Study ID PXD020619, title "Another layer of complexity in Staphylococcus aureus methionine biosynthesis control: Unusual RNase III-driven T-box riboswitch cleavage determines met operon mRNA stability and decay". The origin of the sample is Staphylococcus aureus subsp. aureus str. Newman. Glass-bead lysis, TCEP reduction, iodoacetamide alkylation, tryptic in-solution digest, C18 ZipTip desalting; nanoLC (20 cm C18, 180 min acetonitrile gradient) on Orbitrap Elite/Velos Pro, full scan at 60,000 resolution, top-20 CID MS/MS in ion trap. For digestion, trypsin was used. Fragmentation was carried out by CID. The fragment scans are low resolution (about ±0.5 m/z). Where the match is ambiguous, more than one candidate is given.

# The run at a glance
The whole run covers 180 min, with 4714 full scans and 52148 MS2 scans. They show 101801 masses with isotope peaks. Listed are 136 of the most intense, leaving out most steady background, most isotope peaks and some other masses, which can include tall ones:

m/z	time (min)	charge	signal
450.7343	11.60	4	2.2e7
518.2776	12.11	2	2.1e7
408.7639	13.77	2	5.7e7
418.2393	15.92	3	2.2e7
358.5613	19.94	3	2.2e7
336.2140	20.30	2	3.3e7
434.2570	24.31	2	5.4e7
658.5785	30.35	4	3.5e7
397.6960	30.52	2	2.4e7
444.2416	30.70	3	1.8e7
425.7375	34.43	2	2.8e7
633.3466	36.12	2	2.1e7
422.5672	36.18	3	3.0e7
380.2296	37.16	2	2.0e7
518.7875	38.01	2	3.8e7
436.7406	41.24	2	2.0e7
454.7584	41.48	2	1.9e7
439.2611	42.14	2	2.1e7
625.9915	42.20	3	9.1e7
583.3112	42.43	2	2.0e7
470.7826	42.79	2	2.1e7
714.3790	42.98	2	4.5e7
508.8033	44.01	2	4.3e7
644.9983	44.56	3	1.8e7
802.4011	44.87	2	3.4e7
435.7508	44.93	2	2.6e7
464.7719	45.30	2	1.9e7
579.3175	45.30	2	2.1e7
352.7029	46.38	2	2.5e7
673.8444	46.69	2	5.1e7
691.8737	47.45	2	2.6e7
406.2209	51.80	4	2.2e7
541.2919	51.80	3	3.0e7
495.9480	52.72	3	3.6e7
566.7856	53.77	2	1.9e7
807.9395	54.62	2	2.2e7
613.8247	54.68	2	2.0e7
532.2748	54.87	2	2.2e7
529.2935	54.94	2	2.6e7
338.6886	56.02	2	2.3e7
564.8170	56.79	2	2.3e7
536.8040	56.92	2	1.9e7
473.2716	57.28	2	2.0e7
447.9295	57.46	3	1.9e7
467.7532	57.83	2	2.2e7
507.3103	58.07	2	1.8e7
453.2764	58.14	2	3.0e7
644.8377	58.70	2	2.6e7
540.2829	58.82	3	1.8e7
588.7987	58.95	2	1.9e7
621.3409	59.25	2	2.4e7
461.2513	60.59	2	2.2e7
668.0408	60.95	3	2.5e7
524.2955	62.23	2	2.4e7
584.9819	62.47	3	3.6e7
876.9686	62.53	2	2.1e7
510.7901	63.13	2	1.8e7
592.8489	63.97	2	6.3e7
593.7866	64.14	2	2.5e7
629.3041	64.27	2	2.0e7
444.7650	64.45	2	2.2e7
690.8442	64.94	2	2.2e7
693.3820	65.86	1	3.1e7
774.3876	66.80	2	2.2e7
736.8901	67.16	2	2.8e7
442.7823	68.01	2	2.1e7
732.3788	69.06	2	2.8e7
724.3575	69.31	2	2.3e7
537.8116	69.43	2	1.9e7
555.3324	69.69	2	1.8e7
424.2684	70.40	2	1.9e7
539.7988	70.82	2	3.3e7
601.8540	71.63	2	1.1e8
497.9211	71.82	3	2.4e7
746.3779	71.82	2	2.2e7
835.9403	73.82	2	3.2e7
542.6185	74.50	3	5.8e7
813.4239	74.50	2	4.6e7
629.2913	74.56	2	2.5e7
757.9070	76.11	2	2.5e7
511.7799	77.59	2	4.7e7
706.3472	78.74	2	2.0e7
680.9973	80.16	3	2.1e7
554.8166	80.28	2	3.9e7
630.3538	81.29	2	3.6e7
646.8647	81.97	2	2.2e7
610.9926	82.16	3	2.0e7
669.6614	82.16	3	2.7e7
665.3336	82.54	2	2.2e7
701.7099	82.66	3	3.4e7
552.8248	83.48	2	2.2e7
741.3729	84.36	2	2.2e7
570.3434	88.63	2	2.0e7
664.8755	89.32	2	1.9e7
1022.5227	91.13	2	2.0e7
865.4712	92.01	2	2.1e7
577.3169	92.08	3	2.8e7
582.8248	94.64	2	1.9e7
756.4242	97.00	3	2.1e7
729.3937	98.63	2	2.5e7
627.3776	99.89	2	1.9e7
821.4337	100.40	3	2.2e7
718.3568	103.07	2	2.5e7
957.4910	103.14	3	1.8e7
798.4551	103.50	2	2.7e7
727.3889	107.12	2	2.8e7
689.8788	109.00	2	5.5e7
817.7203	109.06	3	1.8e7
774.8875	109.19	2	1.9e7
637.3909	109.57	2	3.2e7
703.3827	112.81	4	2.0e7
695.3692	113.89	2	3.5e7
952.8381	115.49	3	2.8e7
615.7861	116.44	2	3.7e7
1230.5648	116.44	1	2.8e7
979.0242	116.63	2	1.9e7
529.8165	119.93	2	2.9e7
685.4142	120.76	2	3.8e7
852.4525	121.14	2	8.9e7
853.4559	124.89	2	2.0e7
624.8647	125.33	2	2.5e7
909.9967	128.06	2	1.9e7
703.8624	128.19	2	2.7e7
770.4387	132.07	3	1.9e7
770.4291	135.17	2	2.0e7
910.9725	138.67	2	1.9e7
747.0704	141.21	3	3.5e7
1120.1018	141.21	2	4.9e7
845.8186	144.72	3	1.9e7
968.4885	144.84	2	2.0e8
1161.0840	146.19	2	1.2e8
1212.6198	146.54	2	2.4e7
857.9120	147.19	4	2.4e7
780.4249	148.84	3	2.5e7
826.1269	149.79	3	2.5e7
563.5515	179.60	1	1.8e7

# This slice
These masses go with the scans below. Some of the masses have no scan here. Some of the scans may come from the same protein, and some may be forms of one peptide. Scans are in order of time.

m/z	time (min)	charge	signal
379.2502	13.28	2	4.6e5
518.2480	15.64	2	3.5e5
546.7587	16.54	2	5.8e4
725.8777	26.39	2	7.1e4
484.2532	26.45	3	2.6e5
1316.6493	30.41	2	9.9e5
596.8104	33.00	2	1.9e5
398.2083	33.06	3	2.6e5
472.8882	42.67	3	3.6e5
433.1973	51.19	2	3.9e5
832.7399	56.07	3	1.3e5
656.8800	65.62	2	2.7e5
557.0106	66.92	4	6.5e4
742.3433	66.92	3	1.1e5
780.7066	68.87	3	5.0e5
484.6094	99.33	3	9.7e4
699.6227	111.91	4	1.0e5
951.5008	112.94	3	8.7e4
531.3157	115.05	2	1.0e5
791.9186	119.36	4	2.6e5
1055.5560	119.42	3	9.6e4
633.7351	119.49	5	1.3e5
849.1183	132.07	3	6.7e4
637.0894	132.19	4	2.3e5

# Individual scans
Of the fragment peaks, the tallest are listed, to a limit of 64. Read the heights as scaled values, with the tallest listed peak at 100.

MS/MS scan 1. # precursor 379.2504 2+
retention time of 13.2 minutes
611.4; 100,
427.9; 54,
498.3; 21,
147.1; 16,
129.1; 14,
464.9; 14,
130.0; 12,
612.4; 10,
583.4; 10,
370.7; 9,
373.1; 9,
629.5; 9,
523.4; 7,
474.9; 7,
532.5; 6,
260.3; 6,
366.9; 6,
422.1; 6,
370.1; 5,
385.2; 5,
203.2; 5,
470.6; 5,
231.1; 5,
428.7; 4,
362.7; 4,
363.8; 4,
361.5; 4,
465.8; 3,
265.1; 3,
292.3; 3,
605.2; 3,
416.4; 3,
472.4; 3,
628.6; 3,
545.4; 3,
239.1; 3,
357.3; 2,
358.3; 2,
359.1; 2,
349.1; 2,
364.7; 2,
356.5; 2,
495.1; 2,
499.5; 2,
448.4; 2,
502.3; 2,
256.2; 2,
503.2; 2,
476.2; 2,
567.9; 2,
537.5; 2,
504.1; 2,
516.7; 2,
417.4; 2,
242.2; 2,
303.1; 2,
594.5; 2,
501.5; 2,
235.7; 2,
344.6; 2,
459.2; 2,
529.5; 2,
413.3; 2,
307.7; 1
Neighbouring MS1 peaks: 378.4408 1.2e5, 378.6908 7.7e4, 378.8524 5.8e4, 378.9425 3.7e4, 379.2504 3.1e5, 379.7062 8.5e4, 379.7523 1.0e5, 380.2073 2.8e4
Peaks accounted for: 147.1 y1 +K, 260.3 y2 +L, 373.1 y3 +L, 629.5 y6 +GKA, 385.2 b4, 498.3 b5 +L, 611.4 b6 +L, 129.1 y1-H2O, 357.3 a4, 583.4 a6, 499.5 b5 isotope
Shortlist:
#1 QGKALLK (prob. 0.70)
#2 KAQAVIK (prob. 0.15)
#3 something unlisted (prob. 0.15)
The fragments do not clearly separate these candidates.
Protein: NH(3)-dependent NAD(+) synthetase (nadE, A0A6M1XUK2), if the peptide is right

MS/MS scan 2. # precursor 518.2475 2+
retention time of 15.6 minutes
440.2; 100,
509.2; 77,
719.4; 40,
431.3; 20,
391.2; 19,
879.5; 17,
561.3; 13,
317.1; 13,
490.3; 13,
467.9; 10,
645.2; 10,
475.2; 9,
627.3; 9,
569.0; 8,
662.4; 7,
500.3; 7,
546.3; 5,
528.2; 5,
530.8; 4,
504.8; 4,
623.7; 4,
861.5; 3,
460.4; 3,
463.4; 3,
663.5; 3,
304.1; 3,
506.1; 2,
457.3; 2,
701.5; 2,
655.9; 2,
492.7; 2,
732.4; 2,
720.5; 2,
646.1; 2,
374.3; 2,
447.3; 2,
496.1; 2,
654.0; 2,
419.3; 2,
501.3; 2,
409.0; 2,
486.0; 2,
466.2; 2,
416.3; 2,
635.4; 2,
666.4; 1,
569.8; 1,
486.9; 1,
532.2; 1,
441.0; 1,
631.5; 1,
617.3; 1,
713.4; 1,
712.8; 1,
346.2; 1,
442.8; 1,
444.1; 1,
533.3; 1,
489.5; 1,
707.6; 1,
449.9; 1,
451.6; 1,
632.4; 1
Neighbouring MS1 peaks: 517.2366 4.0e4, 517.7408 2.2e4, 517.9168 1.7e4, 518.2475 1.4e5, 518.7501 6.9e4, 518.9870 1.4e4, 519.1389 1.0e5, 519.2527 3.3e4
Peaks accounted for: 304.1 y2 +ER, 391.2 y3 +S, 490.3 y4 +V, 561.3 y5 +A, 662.4 y6 +T, 719.4 y7 +G, 879.5 y8 +C(+57.02), 440.2 y8^2+, 317.1 b3 +GVC(+57.02), 475.2 b5 +GT, 546.3 b6 +A, 645.2 b7 +V, 732.4 b8 +S, 431.3 y8-H2O^2+, 457.3 b5-H2O, 528.2 b6-H2O, 627.3 b7-H2O, 509.2 precursor-H2O^2+, 646.1 b7 isotope, 663.5 y6 isotope, 720.5 y7 isotope
Shortlist:
#1 GVC(+57.02)GTAVSER (prob. 0.99)
Protein: Uncharacterized protein (NWMN_1612, A0A0H3K914)

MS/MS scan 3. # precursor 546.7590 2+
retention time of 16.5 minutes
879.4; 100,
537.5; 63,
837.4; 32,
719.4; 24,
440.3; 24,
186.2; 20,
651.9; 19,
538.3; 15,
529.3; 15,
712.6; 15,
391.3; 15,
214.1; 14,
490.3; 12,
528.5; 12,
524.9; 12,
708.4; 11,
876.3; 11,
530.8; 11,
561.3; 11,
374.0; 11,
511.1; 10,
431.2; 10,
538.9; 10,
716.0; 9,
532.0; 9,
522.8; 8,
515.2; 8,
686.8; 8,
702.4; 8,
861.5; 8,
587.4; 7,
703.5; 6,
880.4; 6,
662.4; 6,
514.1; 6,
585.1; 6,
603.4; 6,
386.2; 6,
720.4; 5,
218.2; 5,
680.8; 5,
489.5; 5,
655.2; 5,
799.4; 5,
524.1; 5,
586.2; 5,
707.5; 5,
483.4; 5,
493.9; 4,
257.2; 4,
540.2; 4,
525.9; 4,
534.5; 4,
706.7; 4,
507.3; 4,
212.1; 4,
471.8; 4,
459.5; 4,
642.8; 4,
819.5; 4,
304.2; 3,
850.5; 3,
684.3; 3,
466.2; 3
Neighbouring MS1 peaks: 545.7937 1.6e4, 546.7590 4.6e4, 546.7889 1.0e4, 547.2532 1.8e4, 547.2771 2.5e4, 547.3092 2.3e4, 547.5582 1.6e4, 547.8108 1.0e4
Relative to scan 2, this peptide measures about 57.02 Da heavier. Recurring here: scan 2's y2, y3, y4, y5, y6, y7, y8 and y8^2+. Moved by the same mass: scan 2's b3 to 374.0.
Peaks accounted for: 304.2 y2 +ER, 391.3 y3 +S, 490.3 y4 +V, 561.3 y5 +A, 662.4 y6 +T, 719.4 y7 +G, 879.4 y8 +C(+57.02), 440.3 y8^2+, 214.1 b2 +(+57.02)-GV, 374.0 b3 +C(+57.02), 431.2 b4 +G, 514.1 b5-H2O, 684.3 b7-H2O, 186.2 a2, 537.5 precursor-H2O^2+, 720.4 y7 isotope, 880.4 y8 isotope
Shortlist:
#1 (+57.02)-GVC(+57.02)GTAVSER (prob. 0.85)
#2 something unlisted (prob. 0.15)
Protein: Uncharacterized protein (NWMN_1612, A0A0H3K914)

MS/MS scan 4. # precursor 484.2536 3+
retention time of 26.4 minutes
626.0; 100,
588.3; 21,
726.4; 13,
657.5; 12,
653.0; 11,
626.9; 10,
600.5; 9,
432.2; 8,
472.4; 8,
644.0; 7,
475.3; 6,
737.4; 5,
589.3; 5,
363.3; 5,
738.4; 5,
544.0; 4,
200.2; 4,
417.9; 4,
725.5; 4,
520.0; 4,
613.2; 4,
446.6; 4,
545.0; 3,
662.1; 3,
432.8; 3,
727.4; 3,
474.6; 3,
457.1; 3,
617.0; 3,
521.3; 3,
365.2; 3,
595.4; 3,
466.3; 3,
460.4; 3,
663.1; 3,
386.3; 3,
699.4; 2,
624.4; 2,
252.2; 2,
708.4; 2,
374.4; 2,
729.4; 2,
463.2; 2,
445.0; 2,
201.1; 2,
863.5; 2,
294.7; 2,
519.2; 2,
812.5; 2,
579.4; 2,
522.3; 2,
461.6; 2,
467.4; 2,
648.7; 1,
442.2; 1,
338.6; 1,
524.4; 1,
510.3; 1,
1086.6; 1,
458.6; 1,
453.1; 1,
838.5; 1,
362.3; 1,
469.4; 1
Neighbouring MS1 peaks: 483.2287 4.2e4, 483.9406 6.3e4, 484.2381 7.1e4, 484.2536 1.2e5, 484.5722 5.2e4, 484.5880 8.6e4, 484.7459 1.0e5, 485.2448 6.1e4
Peaks accounted for: 588.3 y5, 725.5 y6 +H, 1086.6 y9 +TFI, 544.0 y9^2+, 600.5 y10^2+ +I, 657.5 y11^2+ +N, 252.2 b2 +HN, 365.2 b3 +I, 466.3 b4 +T, 613.2 b5 +F, 726.4 b6 +I, 432.2 b7^2+ +H, 653.0 b11^2+, 595.4 b5-H2O, 589.3 y5 isotope, 727.4 b6 isotope
Shortlist:
#1 HNITFIHPQSEK (prob. 0.99)
Protein: isochorismate synthase (NWMN_0912, A0A0H3KFK7)

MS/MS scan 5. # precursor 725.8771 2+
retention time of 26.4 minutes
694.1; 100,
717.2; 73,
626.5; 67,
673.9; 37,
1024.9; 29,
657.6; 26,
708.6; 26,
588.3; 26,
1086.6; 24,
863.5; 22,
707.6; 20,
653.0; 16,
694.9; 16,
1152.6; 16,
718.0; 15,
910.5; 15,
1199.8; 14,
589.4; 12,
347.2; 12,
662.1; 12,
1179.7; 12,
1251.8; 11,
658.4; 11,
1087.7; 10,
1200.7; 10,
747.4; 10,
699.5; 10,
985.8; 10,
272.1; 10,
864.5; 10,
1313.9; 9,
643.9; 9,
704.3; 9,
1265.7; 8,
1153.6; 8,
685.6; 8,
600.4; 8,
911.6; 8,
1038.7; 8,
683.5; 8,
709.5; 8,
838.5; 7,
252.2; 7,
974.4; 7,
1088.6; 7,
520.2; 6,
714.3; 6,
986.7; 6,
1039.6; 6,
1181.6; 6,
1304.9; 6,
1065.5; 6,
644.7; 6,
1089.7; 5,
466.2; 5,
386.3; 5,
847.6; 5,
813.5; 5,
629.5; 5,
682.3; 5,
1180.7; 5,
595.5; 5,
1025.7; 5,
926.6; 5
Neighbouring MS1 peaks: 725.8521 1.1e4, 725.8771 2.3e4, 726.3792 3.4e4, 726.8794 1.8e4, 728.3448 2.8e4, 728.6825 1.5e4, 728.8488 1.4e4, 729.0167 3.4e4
The same neutral mass as scan 4, in a different charge state and at about the same time. Recurring here: that scan's b2, b4, b11^2+, y5, y9, y10^2+ and y11^2+.
Peaks accounted for: 588.3 y5, 838.5 y7 +IH, 985.8 y8 +F, 1086.6 y9 +T, 1199.8 y10 +I, 600.4 y10^2+, 1313.9 y11 +N, 657.6 y11^2+, 252.2 b2 +HN, 466.2 b4 +IT, 863.5 b7 +FIH, 1304.9 b11, 653.0 b11^2+, 1181.6 y10-H2O, 347.2 b3-H2O, 595.5 b5-H2O, 717.2 precursor-H2O^2+, 589.4 y5 isotope, 864.5 b7 isotope, 986.7 y8 isotope, 1087.7 y9 isotope, 1200.7 y10 isotope
Shortlist:
#1 HNITFIHPQSEK (prob. 0.99)
Protein: isochorismate synthase (NWMN_0912, A0A0H3KFK7)

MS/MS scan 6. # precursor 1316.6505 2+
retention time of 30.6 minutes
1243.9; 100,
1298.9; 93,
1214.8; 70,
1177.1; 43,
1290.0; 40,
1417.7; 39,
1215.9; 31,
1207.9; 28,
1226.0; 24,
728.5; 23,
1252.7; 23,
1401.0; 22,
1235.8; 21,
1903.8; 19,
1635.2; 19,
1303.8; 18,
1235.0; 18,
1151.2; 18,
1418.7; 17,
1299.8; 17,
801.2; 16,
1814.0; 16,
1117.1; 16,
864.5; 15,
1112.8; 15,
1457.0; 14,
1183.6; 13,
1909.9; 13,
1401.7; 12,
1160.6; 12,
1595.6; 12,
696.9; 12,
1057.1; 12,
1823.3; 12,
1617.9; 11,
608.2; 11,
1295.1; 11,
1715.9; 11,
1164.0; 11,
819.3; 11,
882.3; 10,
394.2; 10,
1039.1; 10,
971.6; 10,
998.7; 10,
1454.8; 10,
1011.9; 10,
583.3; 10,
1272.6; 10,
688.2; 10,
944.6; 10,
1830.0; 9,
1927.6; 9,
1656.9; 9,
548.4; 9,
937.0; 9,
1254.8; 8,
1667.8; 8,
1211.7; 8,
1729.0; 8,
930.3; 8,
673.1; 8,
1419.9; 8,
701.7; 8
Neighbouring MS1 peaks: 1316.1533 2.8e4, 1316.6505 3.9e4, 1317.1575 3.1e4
Peaks accounted for: nothing assigned
Shortlist: not identified

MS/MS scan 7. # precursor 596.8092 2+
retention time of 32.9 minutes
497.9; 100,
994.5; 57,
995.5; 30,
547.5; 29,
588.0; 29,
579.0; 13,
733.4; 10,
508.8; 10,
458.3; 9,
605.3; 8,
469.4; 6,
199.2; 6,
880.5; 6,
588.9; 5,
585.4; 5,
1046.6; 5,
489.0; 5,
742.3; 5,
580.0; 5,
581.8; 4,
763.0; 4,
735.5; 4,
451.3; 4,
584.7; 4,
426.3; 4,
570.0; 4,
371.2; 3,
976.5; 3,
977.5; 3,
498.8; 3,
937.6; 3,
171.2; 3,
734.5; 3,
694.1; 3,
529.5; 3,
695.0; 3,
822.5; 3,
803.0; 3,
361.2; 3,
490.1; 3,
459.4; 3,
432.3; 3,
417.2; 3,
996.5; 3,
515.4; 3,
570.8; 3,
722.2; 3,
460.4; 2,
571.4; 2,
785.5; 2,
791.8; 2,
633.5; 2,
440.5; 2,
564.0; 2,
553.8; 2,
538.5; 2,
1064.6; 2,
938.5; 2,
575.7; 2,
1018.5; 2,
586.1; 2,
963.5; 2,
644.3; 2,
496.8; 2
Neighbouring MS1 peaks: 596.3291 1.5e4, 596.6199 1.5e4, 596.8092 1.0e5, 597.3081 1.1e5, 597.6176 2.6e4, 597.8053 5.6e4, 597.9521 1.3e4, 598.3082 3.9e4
Peaks accounted for: 371.2 y3 +SHK, 458.3 y4 +S, 605.3 y5 +F, 733.4 y6 +Q, 880.5 y7 +F, 994.5 y9 +GG, 497.9 y9^2+, 547.5 y10^2+ +V, 199.2 b2 +VV, 735.5 b7, 822.5 b8 +S, 1046.6 b10 +SH, 976.5 y9-H2O, 171.2 a2, 1018.5 a10, 588.0 precursor-H2O^2+, 459.4 y4 isotope, 734.5 y6 isotope, 995.5 y9 isotope
Shortlist:
#1 VVGGFQFSSHK (prob. 0.99)
Protein: isochorismate synthase (NWMN_0912, A0A0H3KFK7)

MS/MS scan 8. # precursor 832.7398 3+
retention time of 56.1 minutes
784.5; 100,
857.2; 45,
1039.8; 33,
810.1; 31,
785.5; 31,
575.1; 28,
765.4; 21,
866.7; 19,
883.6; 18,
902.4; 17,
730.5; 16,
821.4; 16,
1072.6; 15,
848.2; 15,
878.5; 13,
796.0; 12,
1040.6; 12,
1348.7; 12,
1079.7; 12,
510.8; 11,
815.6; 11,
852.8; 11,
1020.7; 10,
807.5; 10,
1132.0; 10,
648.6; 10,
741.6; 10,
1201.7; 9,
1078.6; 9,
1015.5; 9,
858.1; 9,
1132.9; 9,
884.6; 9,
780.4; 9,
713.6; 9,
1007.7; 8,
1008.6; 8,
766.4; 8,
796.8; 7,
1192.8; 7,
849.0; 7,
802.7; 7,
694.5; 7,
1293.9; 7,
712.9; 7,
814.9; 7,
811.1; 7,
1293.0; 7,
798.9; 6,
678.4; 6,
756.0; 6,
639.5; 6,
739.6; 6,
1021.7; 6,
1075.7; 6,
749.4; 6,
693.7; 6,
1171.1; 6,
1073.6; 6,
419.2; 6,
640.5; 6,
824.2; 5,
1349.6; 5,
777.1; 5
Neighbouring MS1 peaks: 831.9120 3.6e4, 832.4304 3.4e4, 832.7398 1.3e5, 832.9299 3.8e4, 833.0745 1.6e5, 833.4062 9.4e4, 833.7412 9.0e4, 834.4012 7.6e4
Peaks accounted for: 419.2 y4, 694.5 y6 +C(+57.02)D, 765.4 y7 +A, 878.5 y8 +I, 1015.5 y9 +H, 1072.6 y10 +G, 1201.7 y11 +E, 1348.7 y12 +F, 807.5 y14^2+ +HQ, 857.2 y15^2+ +V, 784.5 b7, 883.6 b8 +V, 1020.7 b9 +H, 510.8 b9^2+, 575.1 b10^2+ +Q, 648.6 b11^2+ +F, 712.9 b12^2+ +E, 741.6 b13^2+ +G, 810.1 b14^2+ +H, 866.7 b15^2+ +I, 902.4 b16^2+ +A, 1039.8 b18^2+ +C(+57.02)D, 1132.0 b20^2+ +AN, 639.5 b11-H2O^2+, 785.5 b7 isotope, 884.6 b8 isotope, 1021.7 b9 isotope, 1073.6 y10 isotope, 1349.6 y12 isotope
Shortlist:
#1 RTQIVADVHQFEGHIAC(+57.02)DANSK (prob. 0.65)
#2 RTQVIADVHQFEGHIAC(+57.02)DANSK (prob. 0.35)
The fragments do not clearly separate these candidates.
Protein: Uncharacterized protein (NWMN_1612, A0A0H3K914), if the peptide is right

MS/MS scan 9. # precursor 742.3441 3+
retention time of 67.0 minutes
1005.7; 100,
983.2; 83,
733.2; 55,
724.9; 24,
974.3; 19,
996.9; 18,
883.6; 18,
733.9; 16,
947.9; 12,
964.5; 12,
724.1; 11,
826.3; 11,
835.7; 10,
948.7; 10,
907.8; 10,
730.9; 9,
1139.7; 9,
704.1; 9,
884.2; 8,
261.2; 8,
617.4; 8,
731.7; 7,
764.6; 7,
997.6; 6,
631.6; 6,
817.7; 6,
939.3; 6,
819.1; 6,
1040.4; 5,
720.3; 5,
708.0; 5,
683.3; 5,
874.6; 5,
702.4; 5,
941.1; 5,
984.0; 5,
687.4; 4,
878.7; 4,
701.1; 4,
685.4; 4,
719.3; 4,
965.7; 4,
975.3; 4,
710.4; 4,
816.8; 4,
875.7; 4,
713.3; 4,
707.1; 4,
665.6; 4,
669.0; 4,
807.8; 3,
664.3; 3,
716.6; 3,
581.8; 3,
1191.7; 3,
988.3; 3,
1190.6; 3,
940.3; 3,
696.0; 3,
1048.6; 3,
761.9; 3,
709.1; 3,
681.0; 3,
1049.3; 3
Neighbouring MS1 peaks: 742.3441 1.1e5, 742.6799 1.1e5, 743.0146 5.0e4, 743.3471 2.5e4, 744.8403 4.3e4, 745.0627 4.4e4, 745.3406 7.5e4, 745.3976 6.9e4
Peaks accounted for: 261.2 y2 +NK, 617.4 y5 +LKD, 764.6 y6 +F, 835.7 y7 +A, 964.5 y8 +E, 826.3 y14^2+, 883.6 y15^2+ +D, 947.9 y16^2+ +E, 1005.7 y17^2+ +D, 1048.6 b9, 581.8 b10^2+ +N, 983.2 b17^2+, 704.1 y12^2+ or b6, 974.3 b17-H2O^2+ or b17-NH3^2+, 965.7 y8 isotope
Shortlist:
#1 SQDEDEDTKNVEAFLKDNK (prob. 0.99)
Protein: isochorismate synthase (NWMN_0912, A0A0H3KFK7)

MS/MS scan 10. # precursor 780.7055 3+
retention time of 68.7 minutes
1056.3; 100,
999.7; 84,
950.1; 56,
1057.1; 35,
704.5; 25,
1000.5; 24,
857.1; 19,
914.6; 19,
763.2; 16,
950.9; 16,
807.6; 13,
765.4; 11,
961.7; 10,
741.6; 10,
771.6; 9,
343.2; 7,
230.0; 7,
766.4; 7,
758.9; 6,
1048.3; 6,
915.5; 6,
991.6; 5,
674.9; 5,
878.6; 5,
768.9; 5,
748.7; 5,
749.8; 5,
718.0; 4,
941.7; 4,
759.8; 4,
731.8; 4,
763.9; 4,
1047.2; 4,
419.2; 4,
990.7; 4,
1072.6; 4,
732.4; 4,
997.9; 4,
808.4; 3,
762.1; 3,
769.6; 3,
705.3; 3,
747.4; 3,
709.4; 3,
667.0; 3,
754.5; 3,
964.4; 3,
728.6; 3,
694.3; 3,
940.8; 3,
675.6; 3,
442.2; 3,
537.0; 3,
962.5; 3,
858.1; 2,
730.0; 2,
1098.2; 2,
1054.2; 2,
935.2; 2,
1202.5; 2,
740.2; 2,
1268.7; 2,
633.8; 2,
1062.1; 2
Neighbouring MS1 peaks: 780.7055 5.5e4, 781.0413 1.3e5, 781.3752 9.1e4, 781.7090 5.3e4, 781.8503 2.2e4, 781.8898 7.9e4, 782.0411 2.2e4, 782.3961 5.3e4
Peaks accounted for: 419.2 y4, 694.3 y6 +C(+57.02)D, 765.4 y7 +A, 878.6 y8 +I, 1072.6 y10 +GH, 537.0 y10^2+, 674.9 y12^2+ +FE, 807.6 y14^2+ +HQ, 857.1 y15^2+ +V, 914.6 y16^2+ +D, 950.1 y17^2+ +A, 999.7 y18^2+ +V, 1056.3 y19^2+ +I, 704.5 y19^3+, 230.0 b2 +TQ, 343.2 b3 +I, 442.2 b4 +V, 1268.7 b11, 731.8 b13^2+ +GH, 961.7 b17^2+, 1054.2 b19^2+ +AN, 709.4 b7-H2O, 766.4 y7 isotope
Shortlist:
#1 TQIVADVHQFEGHIAC(+57.02)DANSK (prob. 0.98)
Protein: Uncharacterized protein (NWMN_1612, A0A0H3K914)

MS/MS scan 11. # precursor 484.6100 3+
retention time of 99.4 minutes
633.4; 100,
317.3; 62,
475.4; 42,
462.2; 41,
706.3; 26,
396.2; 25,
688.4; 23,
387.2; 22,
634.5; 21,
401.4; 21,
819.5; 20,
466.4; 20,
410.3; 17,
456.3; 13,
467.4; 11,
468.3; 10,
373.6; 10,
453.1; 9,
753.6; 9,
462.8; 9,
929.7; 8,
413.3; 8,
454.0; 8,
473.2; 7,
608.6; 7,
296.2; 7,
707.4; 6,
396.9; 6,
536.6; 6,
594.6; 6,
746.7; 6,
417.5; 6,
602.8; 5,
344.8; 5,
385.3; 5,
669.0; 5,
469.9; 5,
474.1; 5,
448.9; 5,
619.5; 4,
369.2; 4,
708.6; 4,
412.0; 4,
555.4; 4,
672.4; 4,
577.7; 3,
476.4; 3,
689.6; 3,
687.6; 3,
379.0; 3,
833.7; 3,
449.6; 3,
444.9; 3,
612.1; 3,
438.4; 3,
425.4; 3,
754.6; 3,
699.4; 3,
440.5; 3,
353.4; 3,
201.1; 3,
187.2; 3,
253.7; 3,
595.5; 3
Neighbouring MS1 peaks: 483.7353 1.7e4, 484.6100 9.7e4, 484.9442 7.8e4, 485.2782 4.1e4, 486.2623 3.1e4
Peaks accounted for: 633.4 y5, 317.3 y5^2+, 746.7 y6 +I, 417.5 y7^2+ +S, 619.5 b5, 706.3 b6 +S, 819.5 b7 +I, 410.3 b7^2+, 929.7 y8-NH3, 688.4 b6-H2O, 401.4 b7-H2O^2+, 373.6 y3 or y6^2+, 634.5 y5 isotope, 689.6 b6-H2O isotope, 707.4 b6 isotope
Shortlist:
#1 FDKDISIPYILK (prob. 0.99)
Protein: isochorismate synthase (NWMN_0912, A0A0H3KFK7)

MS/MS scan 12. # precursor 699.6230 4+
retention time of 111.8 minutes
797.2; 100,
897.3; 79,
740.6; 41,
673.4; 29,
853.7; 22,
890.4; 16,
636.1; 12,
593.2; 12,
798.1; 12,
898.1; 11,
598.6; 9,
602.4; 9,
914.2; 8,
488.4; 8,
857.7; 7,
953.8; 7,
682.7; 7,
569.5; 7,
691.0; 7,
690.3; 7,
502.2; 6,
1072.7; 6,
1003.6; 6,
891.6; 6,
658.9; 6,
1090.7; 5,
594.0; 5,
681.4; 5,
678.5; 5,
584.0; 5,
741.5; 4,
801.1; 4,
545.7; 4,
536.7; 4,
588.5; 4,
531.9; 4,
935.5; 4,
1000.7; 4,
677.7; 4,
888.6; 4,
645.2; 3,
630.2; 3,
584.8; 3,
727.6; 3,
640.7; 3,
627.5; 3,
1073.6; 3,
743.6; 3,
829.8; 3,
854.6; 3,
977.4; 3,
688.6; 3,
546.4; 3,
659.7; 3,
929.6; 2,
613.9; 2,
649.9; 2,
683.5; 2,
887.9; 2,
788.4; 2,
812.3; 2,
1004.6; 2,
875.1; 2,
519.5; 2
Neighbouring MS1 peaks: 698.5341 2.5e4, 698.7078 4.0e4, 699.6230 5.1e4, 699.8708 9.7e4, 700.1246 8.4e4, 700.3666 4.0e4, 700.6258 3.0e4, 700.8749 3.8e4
Peaks accounted for: 1000.7 y10, 740.6 y14^2+, 797.2 y15^2+ +I, 853.7 y16^2+ +L, 897.3 y17^2+ +S, 598.6 y17^3+, 636.1 y18^3+ +I, 890.4 b8, 1003.6 b9 +I, 1090.7 b10 +S, 602.4 b11^2+ +L, 891.6 b8 isotope, 1004.6 b9 isotope
Shortlist:
#1 APLKDDSYISLIDNLHPTPALGGYPK (prob. 0.90)
Protein: isochorismate synthase (NWMN_0912, A0A0H3KFK7)

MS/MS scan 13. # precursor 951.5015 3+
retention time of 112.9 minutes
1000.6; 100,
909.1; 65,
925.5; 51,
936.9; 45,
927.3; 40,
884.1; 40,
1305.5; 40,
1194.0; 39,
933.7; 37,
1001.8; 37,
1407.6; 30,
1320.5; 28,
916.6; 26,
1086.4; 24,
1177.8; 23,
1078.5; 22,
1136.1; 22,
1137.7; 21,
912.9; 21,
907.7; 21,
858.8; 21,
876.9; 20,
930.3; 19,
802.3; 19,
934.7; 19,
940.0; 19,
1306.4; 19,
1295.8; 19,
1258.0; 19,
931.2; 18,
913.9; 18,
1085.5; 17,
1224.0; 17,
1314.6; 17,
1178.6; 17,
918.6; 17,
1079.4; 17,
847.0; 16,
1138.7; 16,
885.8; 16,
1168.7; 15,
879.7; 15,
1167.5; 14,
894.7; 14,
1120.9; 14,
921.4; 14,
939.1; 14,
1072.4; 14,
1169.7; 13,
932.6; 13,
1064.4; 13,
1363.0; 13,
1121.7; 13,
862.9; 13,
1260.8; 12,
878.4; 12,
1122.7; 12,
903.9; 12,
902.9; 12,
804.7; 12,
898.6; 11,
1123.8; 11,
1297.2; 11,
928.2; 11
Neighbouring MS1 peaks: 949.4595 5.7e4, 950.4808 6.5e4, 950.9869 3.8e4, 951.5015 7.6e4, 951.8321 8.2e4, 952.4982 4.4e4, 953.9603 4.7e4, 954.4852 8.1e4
Peaks accounted for: 1000.6 y10, 1137.7 y11 +H, 1078.5 y20^2+, 1136.1 y21^2+ +D, 1194.0 y22^2+ +D, 1258.0 y23^2+ +K, 1363.0 y25^2+ +PL, 909.1 y25^3+, 1260.8 b11, 858.8 b15^2+, 927.3 b16^2+ +H, 1224.0 b23^2+, 1305.5 b24^2+ +Y, 802.3 y8 or b14^2+, 1001.8 y10 isotope, 1138.7 y11 isotope
Shortlist:
#1 (+57.02)-APLKDDSYISLIDNLHPTPALGGYPK (prob. 0.60)
#2 APLK(+57.02)DDSYISLIDNLHPTPALGGYPK (prob. 0.15)
#3 something unlisted (prob. 0.25)
Positional isomers that this scan does not fully resolve.
Protein: isochorismate synthase (NWMN_0912, A0A0H3KFK7), if the peptide is right

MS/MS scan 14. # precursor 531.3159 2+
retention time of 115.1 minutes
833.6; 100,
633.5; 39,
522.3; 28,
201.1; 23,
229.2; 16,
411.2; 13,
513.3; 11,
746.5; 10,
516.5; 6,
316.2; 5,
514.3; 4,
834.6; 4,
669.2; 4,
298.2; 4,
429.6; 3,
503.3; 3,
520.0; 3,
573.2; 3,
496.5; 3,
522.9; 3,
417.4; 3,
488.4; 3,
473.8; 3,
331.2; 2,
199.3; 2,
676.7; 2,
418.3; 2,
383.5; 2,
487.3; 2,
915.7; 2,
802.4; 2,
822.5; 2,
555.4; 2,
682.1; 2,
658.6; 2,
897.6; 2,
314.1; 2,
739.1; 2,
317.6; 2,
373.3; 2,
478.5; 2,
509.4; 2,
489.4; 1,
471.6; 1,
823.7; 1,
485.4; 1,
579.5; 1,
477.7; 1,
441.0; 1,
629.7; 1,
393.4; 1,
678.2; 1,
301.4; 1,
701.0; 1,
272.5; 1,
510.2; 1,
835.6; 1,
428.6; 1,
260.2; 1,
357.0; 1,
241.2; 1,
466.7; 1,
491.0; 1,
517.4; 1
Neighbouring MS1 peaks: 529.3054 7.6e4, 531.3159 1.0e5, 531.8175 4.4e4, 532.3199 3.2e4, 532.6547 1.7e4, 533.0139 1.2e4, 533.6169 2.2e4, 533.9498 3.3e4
Against scan 11, this peptide measures about 390.19 Da lighter. Shared peaks include scan 11's y5, y6 and y7^2+. Shifted by that mass: scan 11's b5 to 229.2 (b2 here), b6 to 316.2 (b3 here).
Peaks accounted for: 633.5 y5, 746.5 y6 +I, 833.6 y7 +S, 417.4 y7^2+, 473.8 y8^2+ +I, 229.2 b2 +DI, 316.2 b3 +S, 298.2 b3-H2O, 411.2 b4-H2O, 201.1 a2, 522.3 precursor-H2O^2+, 834.6 y7 isotope
Shortlist:
#1 DISIPYILK (prob. 0.99)
Protein: isochorismate synthase (NWMN_0912, A0A0H3KFK7)

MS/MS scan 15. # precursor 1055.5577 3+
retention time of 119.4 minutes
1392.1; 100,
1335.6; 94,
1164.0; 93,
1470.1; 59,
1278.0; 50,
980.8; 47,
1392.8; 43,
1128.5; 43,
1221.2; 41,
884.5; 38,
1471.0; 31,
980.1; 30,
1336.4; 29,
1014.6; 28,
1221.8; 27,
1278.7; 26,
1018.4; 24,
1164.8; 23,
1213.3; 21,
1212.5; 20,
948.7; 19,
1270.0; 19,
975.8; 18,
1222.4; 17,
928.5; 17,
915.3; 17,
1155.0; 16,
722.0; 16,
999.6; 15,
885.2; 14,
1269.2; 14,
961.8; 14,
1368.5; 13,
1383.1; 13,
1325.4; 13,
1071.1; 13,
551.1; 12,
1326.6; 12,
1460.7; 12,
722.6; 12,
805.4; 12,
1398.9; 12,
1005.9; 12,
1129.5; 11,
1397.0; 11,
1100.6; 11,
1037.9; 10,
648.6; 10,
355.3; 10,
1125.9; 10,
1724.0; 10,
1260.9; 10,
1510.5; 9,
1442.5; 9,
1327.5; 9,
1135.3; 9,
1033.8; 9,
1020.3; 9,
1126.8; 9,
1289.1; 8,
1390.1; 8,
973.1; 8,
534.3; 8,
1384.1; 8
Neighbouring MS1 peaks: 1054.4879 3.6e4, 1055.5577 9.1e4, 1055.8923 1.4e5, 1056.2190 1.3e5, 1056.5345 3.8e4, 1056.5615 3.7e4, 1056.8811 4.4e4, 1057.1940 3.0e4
Peaks accounted for: 915.3 y15^2+, 1128.5 y19^2+, 1164.0 y20^2+ +A, 1221.2 y21^2+ +D, 1278.0 y22^2+ +I, 1335.6 y23^2+ +D, 1392.1 y24^2+ +L, 928.5 y24^3+, 1470.1 y26^2+ +GV, 1221.8 b12, 1368.5 b24^2+, 1392.8 y12-H2O, 355.3 a4, 1460.7 b26^2+ or y26-H2O^2+
Shortlist:
#1 IIGVLDIDAPITDRFDDNDKEHLEAIVK (prob. 0.90)
Protein: Uncharacterized protein (NWMN_1612, A0A0H3K914)

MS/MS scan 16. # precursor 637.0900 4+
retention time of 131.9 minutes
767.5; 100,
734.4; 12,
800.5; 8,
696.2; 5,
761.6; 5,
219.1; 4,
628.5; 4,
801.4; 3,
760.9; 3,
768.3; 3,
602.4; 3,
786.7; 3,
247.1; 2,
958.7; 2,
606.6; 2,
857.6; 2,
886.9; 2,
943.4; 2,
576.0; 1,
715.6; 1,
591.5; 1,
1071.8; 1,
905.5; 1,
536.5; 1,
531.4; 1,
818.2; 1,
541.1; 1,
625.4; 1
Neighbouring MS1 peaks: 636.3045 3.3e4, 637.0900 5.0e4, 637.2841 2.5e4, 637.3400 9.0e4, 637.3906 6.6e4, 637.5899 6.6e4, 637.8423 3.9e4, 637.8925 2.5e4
Peaks accounted for: 760.9 y12^2+, 734.4 y18^3+, 767.5 y19^3+ +V, 247.1 b2 +FV, 219.1 a2, 800.5 y20^3+ or b20^3+
Shortlist:
#1 FVVDSILHDIKPYITELHYDK (prob. 0.99)
Protein: isochorismate synthase (NWMN_0912, A0A0H3KFK7)

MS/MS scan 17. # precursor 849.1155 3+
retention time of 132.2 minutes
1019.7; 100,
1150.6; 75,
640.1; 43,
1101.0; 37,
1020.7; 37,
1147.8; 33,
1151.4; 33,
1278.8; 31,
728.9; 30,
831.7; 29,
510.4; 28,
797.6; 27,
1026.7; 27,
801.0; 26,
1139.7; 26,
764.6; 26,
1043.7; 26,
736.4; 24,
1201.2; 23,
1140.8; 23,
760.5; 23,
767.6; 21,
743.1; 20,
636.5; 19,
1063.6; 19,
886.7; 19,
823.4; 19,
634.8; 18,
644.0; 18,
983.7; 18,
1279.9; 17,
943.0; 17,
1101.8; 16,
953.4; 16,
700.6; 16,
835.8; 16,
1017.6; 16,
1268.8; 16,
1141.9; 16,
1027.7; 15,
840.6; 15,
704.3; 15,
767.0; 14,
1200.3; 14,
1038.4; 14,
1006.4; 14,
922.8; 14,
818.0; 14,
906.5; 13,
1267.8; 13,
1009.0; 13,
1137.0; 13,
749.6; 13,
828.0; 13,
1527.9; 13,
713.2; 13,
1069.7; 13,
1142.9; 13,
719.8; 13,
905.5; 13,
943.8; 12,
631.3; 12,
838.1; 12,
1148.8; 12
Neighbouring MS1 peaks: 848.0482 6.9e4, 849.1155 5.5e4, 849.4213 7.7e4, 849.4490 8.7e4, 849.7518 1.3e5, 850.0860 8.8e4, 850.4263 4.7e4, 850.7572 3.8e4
Peaks accounted for: 905.5 y7, 1278.8 y10 +PYI, 640.1 y10^2+, 704.3 y11^2+ +K, 760.5 y12^2+ +I, 818.0 y13^2+ +D, 886.7 y14^2+ +H, 943.0 y15^2+ +L, 1101.0 y18^2+ +DSI, 1150.6 y19^2+ +V, 1026.7 b9, 1139.7 b10 +I, 1267.8 b11 +K, 634.8 b11^2+, 1527.9 b13 +PY, 764.6 b13^2+, 1027.7 b9 isotope, 1140.8 b10 isotope, 1279.9 y10 isotope
Shortlist:
#1 FVVDSILHDIKPYITELHYDK (prob. 0.99)
Protein: isochorismate synthase (NWMN_0912, A0A0H3KFK7)

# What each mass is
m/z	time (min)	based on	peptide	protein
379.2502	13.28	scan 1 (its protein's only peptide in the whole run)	QGKALLK (uncertain)	nadE, if the peptide is right (rests on one peptide)
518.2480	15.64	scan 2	GVC(+57.02)GTAVSER	Uncharacterized protein (A0A0H3K914)
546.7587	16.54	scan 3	(+57.02)-GVC(+57.02)GTAVSER	Uncharacterized protein (A0A0H3K914)
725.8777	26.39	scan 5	HNITFIHPQSEK	isochorismate synthase (A0A0H3KFK7)
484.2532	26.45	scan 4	HNITFIHPQSEK	isochorismate synthase (A0A0H3KFK7)
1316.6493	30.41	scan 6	unknown	-
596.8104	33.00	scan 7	VVGGFQFSSHK	isochorismate synthase (A0A0H3KFK7)
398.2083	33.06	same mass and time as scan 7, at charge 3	VVGGFQFSSHK	isochorismate synthase (A0A0H3KFK7)
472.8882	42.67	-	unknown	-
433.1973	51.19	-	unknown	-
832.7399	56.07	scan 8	RTQIVADVHQFEGHIAC(+57.02)DANSK (uncertain)	Uncharacterized protein (A0A0H3K914), if the peptide is right
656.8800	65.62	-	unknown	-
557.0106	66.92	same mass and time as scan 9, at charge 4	SQDEDEDTKNVEAFLKDNK	isochorismate synthase (A0A0H3KFK7)
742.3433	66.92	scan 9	SQDEDEDTKNVEAFLKDNK	isochorismate synthase (A0A0H3KFK7)
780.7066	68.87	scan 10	TQIVADVHQFEGHIAC(+57.02)DANSK	Uncharacterized protein (A0A0H3K914)
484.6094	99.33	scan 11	FDKDISIPYILK	isochorismate synthase (A0A0H3KFK7)
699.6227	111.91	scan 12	APLKDDSYISLIDNLHPTPALGGYPK	isochorismate synthase (A0A0H3KFK7)
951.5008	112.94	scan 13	(+57.02)-APLKDDSYISLIDNLHPTPALGGYPK (uncertain)	isochorismate synthase (A0A0H3KFK7), if the peptide is right
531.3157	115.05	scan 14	DISIPYILK	isochorismate synthase (A0A0H3KFK7)
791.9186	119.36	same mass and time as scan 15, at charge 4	IIGVLDIDAPITDRFDDNDKEHLEAIVK	Uncharacterized protein (A0A0H3K914)
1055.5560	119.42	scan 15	IIGVLDIDAPITDRFDDNDKEHLEAIVK	Uncharacterized protein (A0A0H3K914)
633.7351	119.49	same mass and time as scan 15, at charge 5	IIGVLDIDAPITDRFDDNDKEHLEAIVK	Uncharacterized protein (A0A0H3K914)
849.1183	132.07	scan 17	FVVDSILHDIKPYITELHYDK	isochorismate synthase (A0A0H3KFK7)
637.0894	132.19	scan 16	FVVDSILHDIKPYITELHYDK	isochorismate synthase (A0A0H3KFK7)

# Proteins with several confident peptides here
- Scans 2, 3, 10 and 15: 3 peptides of Uncharacterized protein (NWMN_1612, A0A0H3K914). These scans cover residues 76-85, 87-107 and 120-147 of its 154 residues. Scan 8 may belong here too.
- Scans 4, 5, 7, 9, 11, 12, 14, 16 and 17: 7 peptides of isochorismate synthase (NWMN_0912, A0A0H3KFK7). These scans cover residues 91-102, 107-117, 220-231, 280-298, 305-325 and 344-369 of its 456 residues. Scan 13 may belong here too.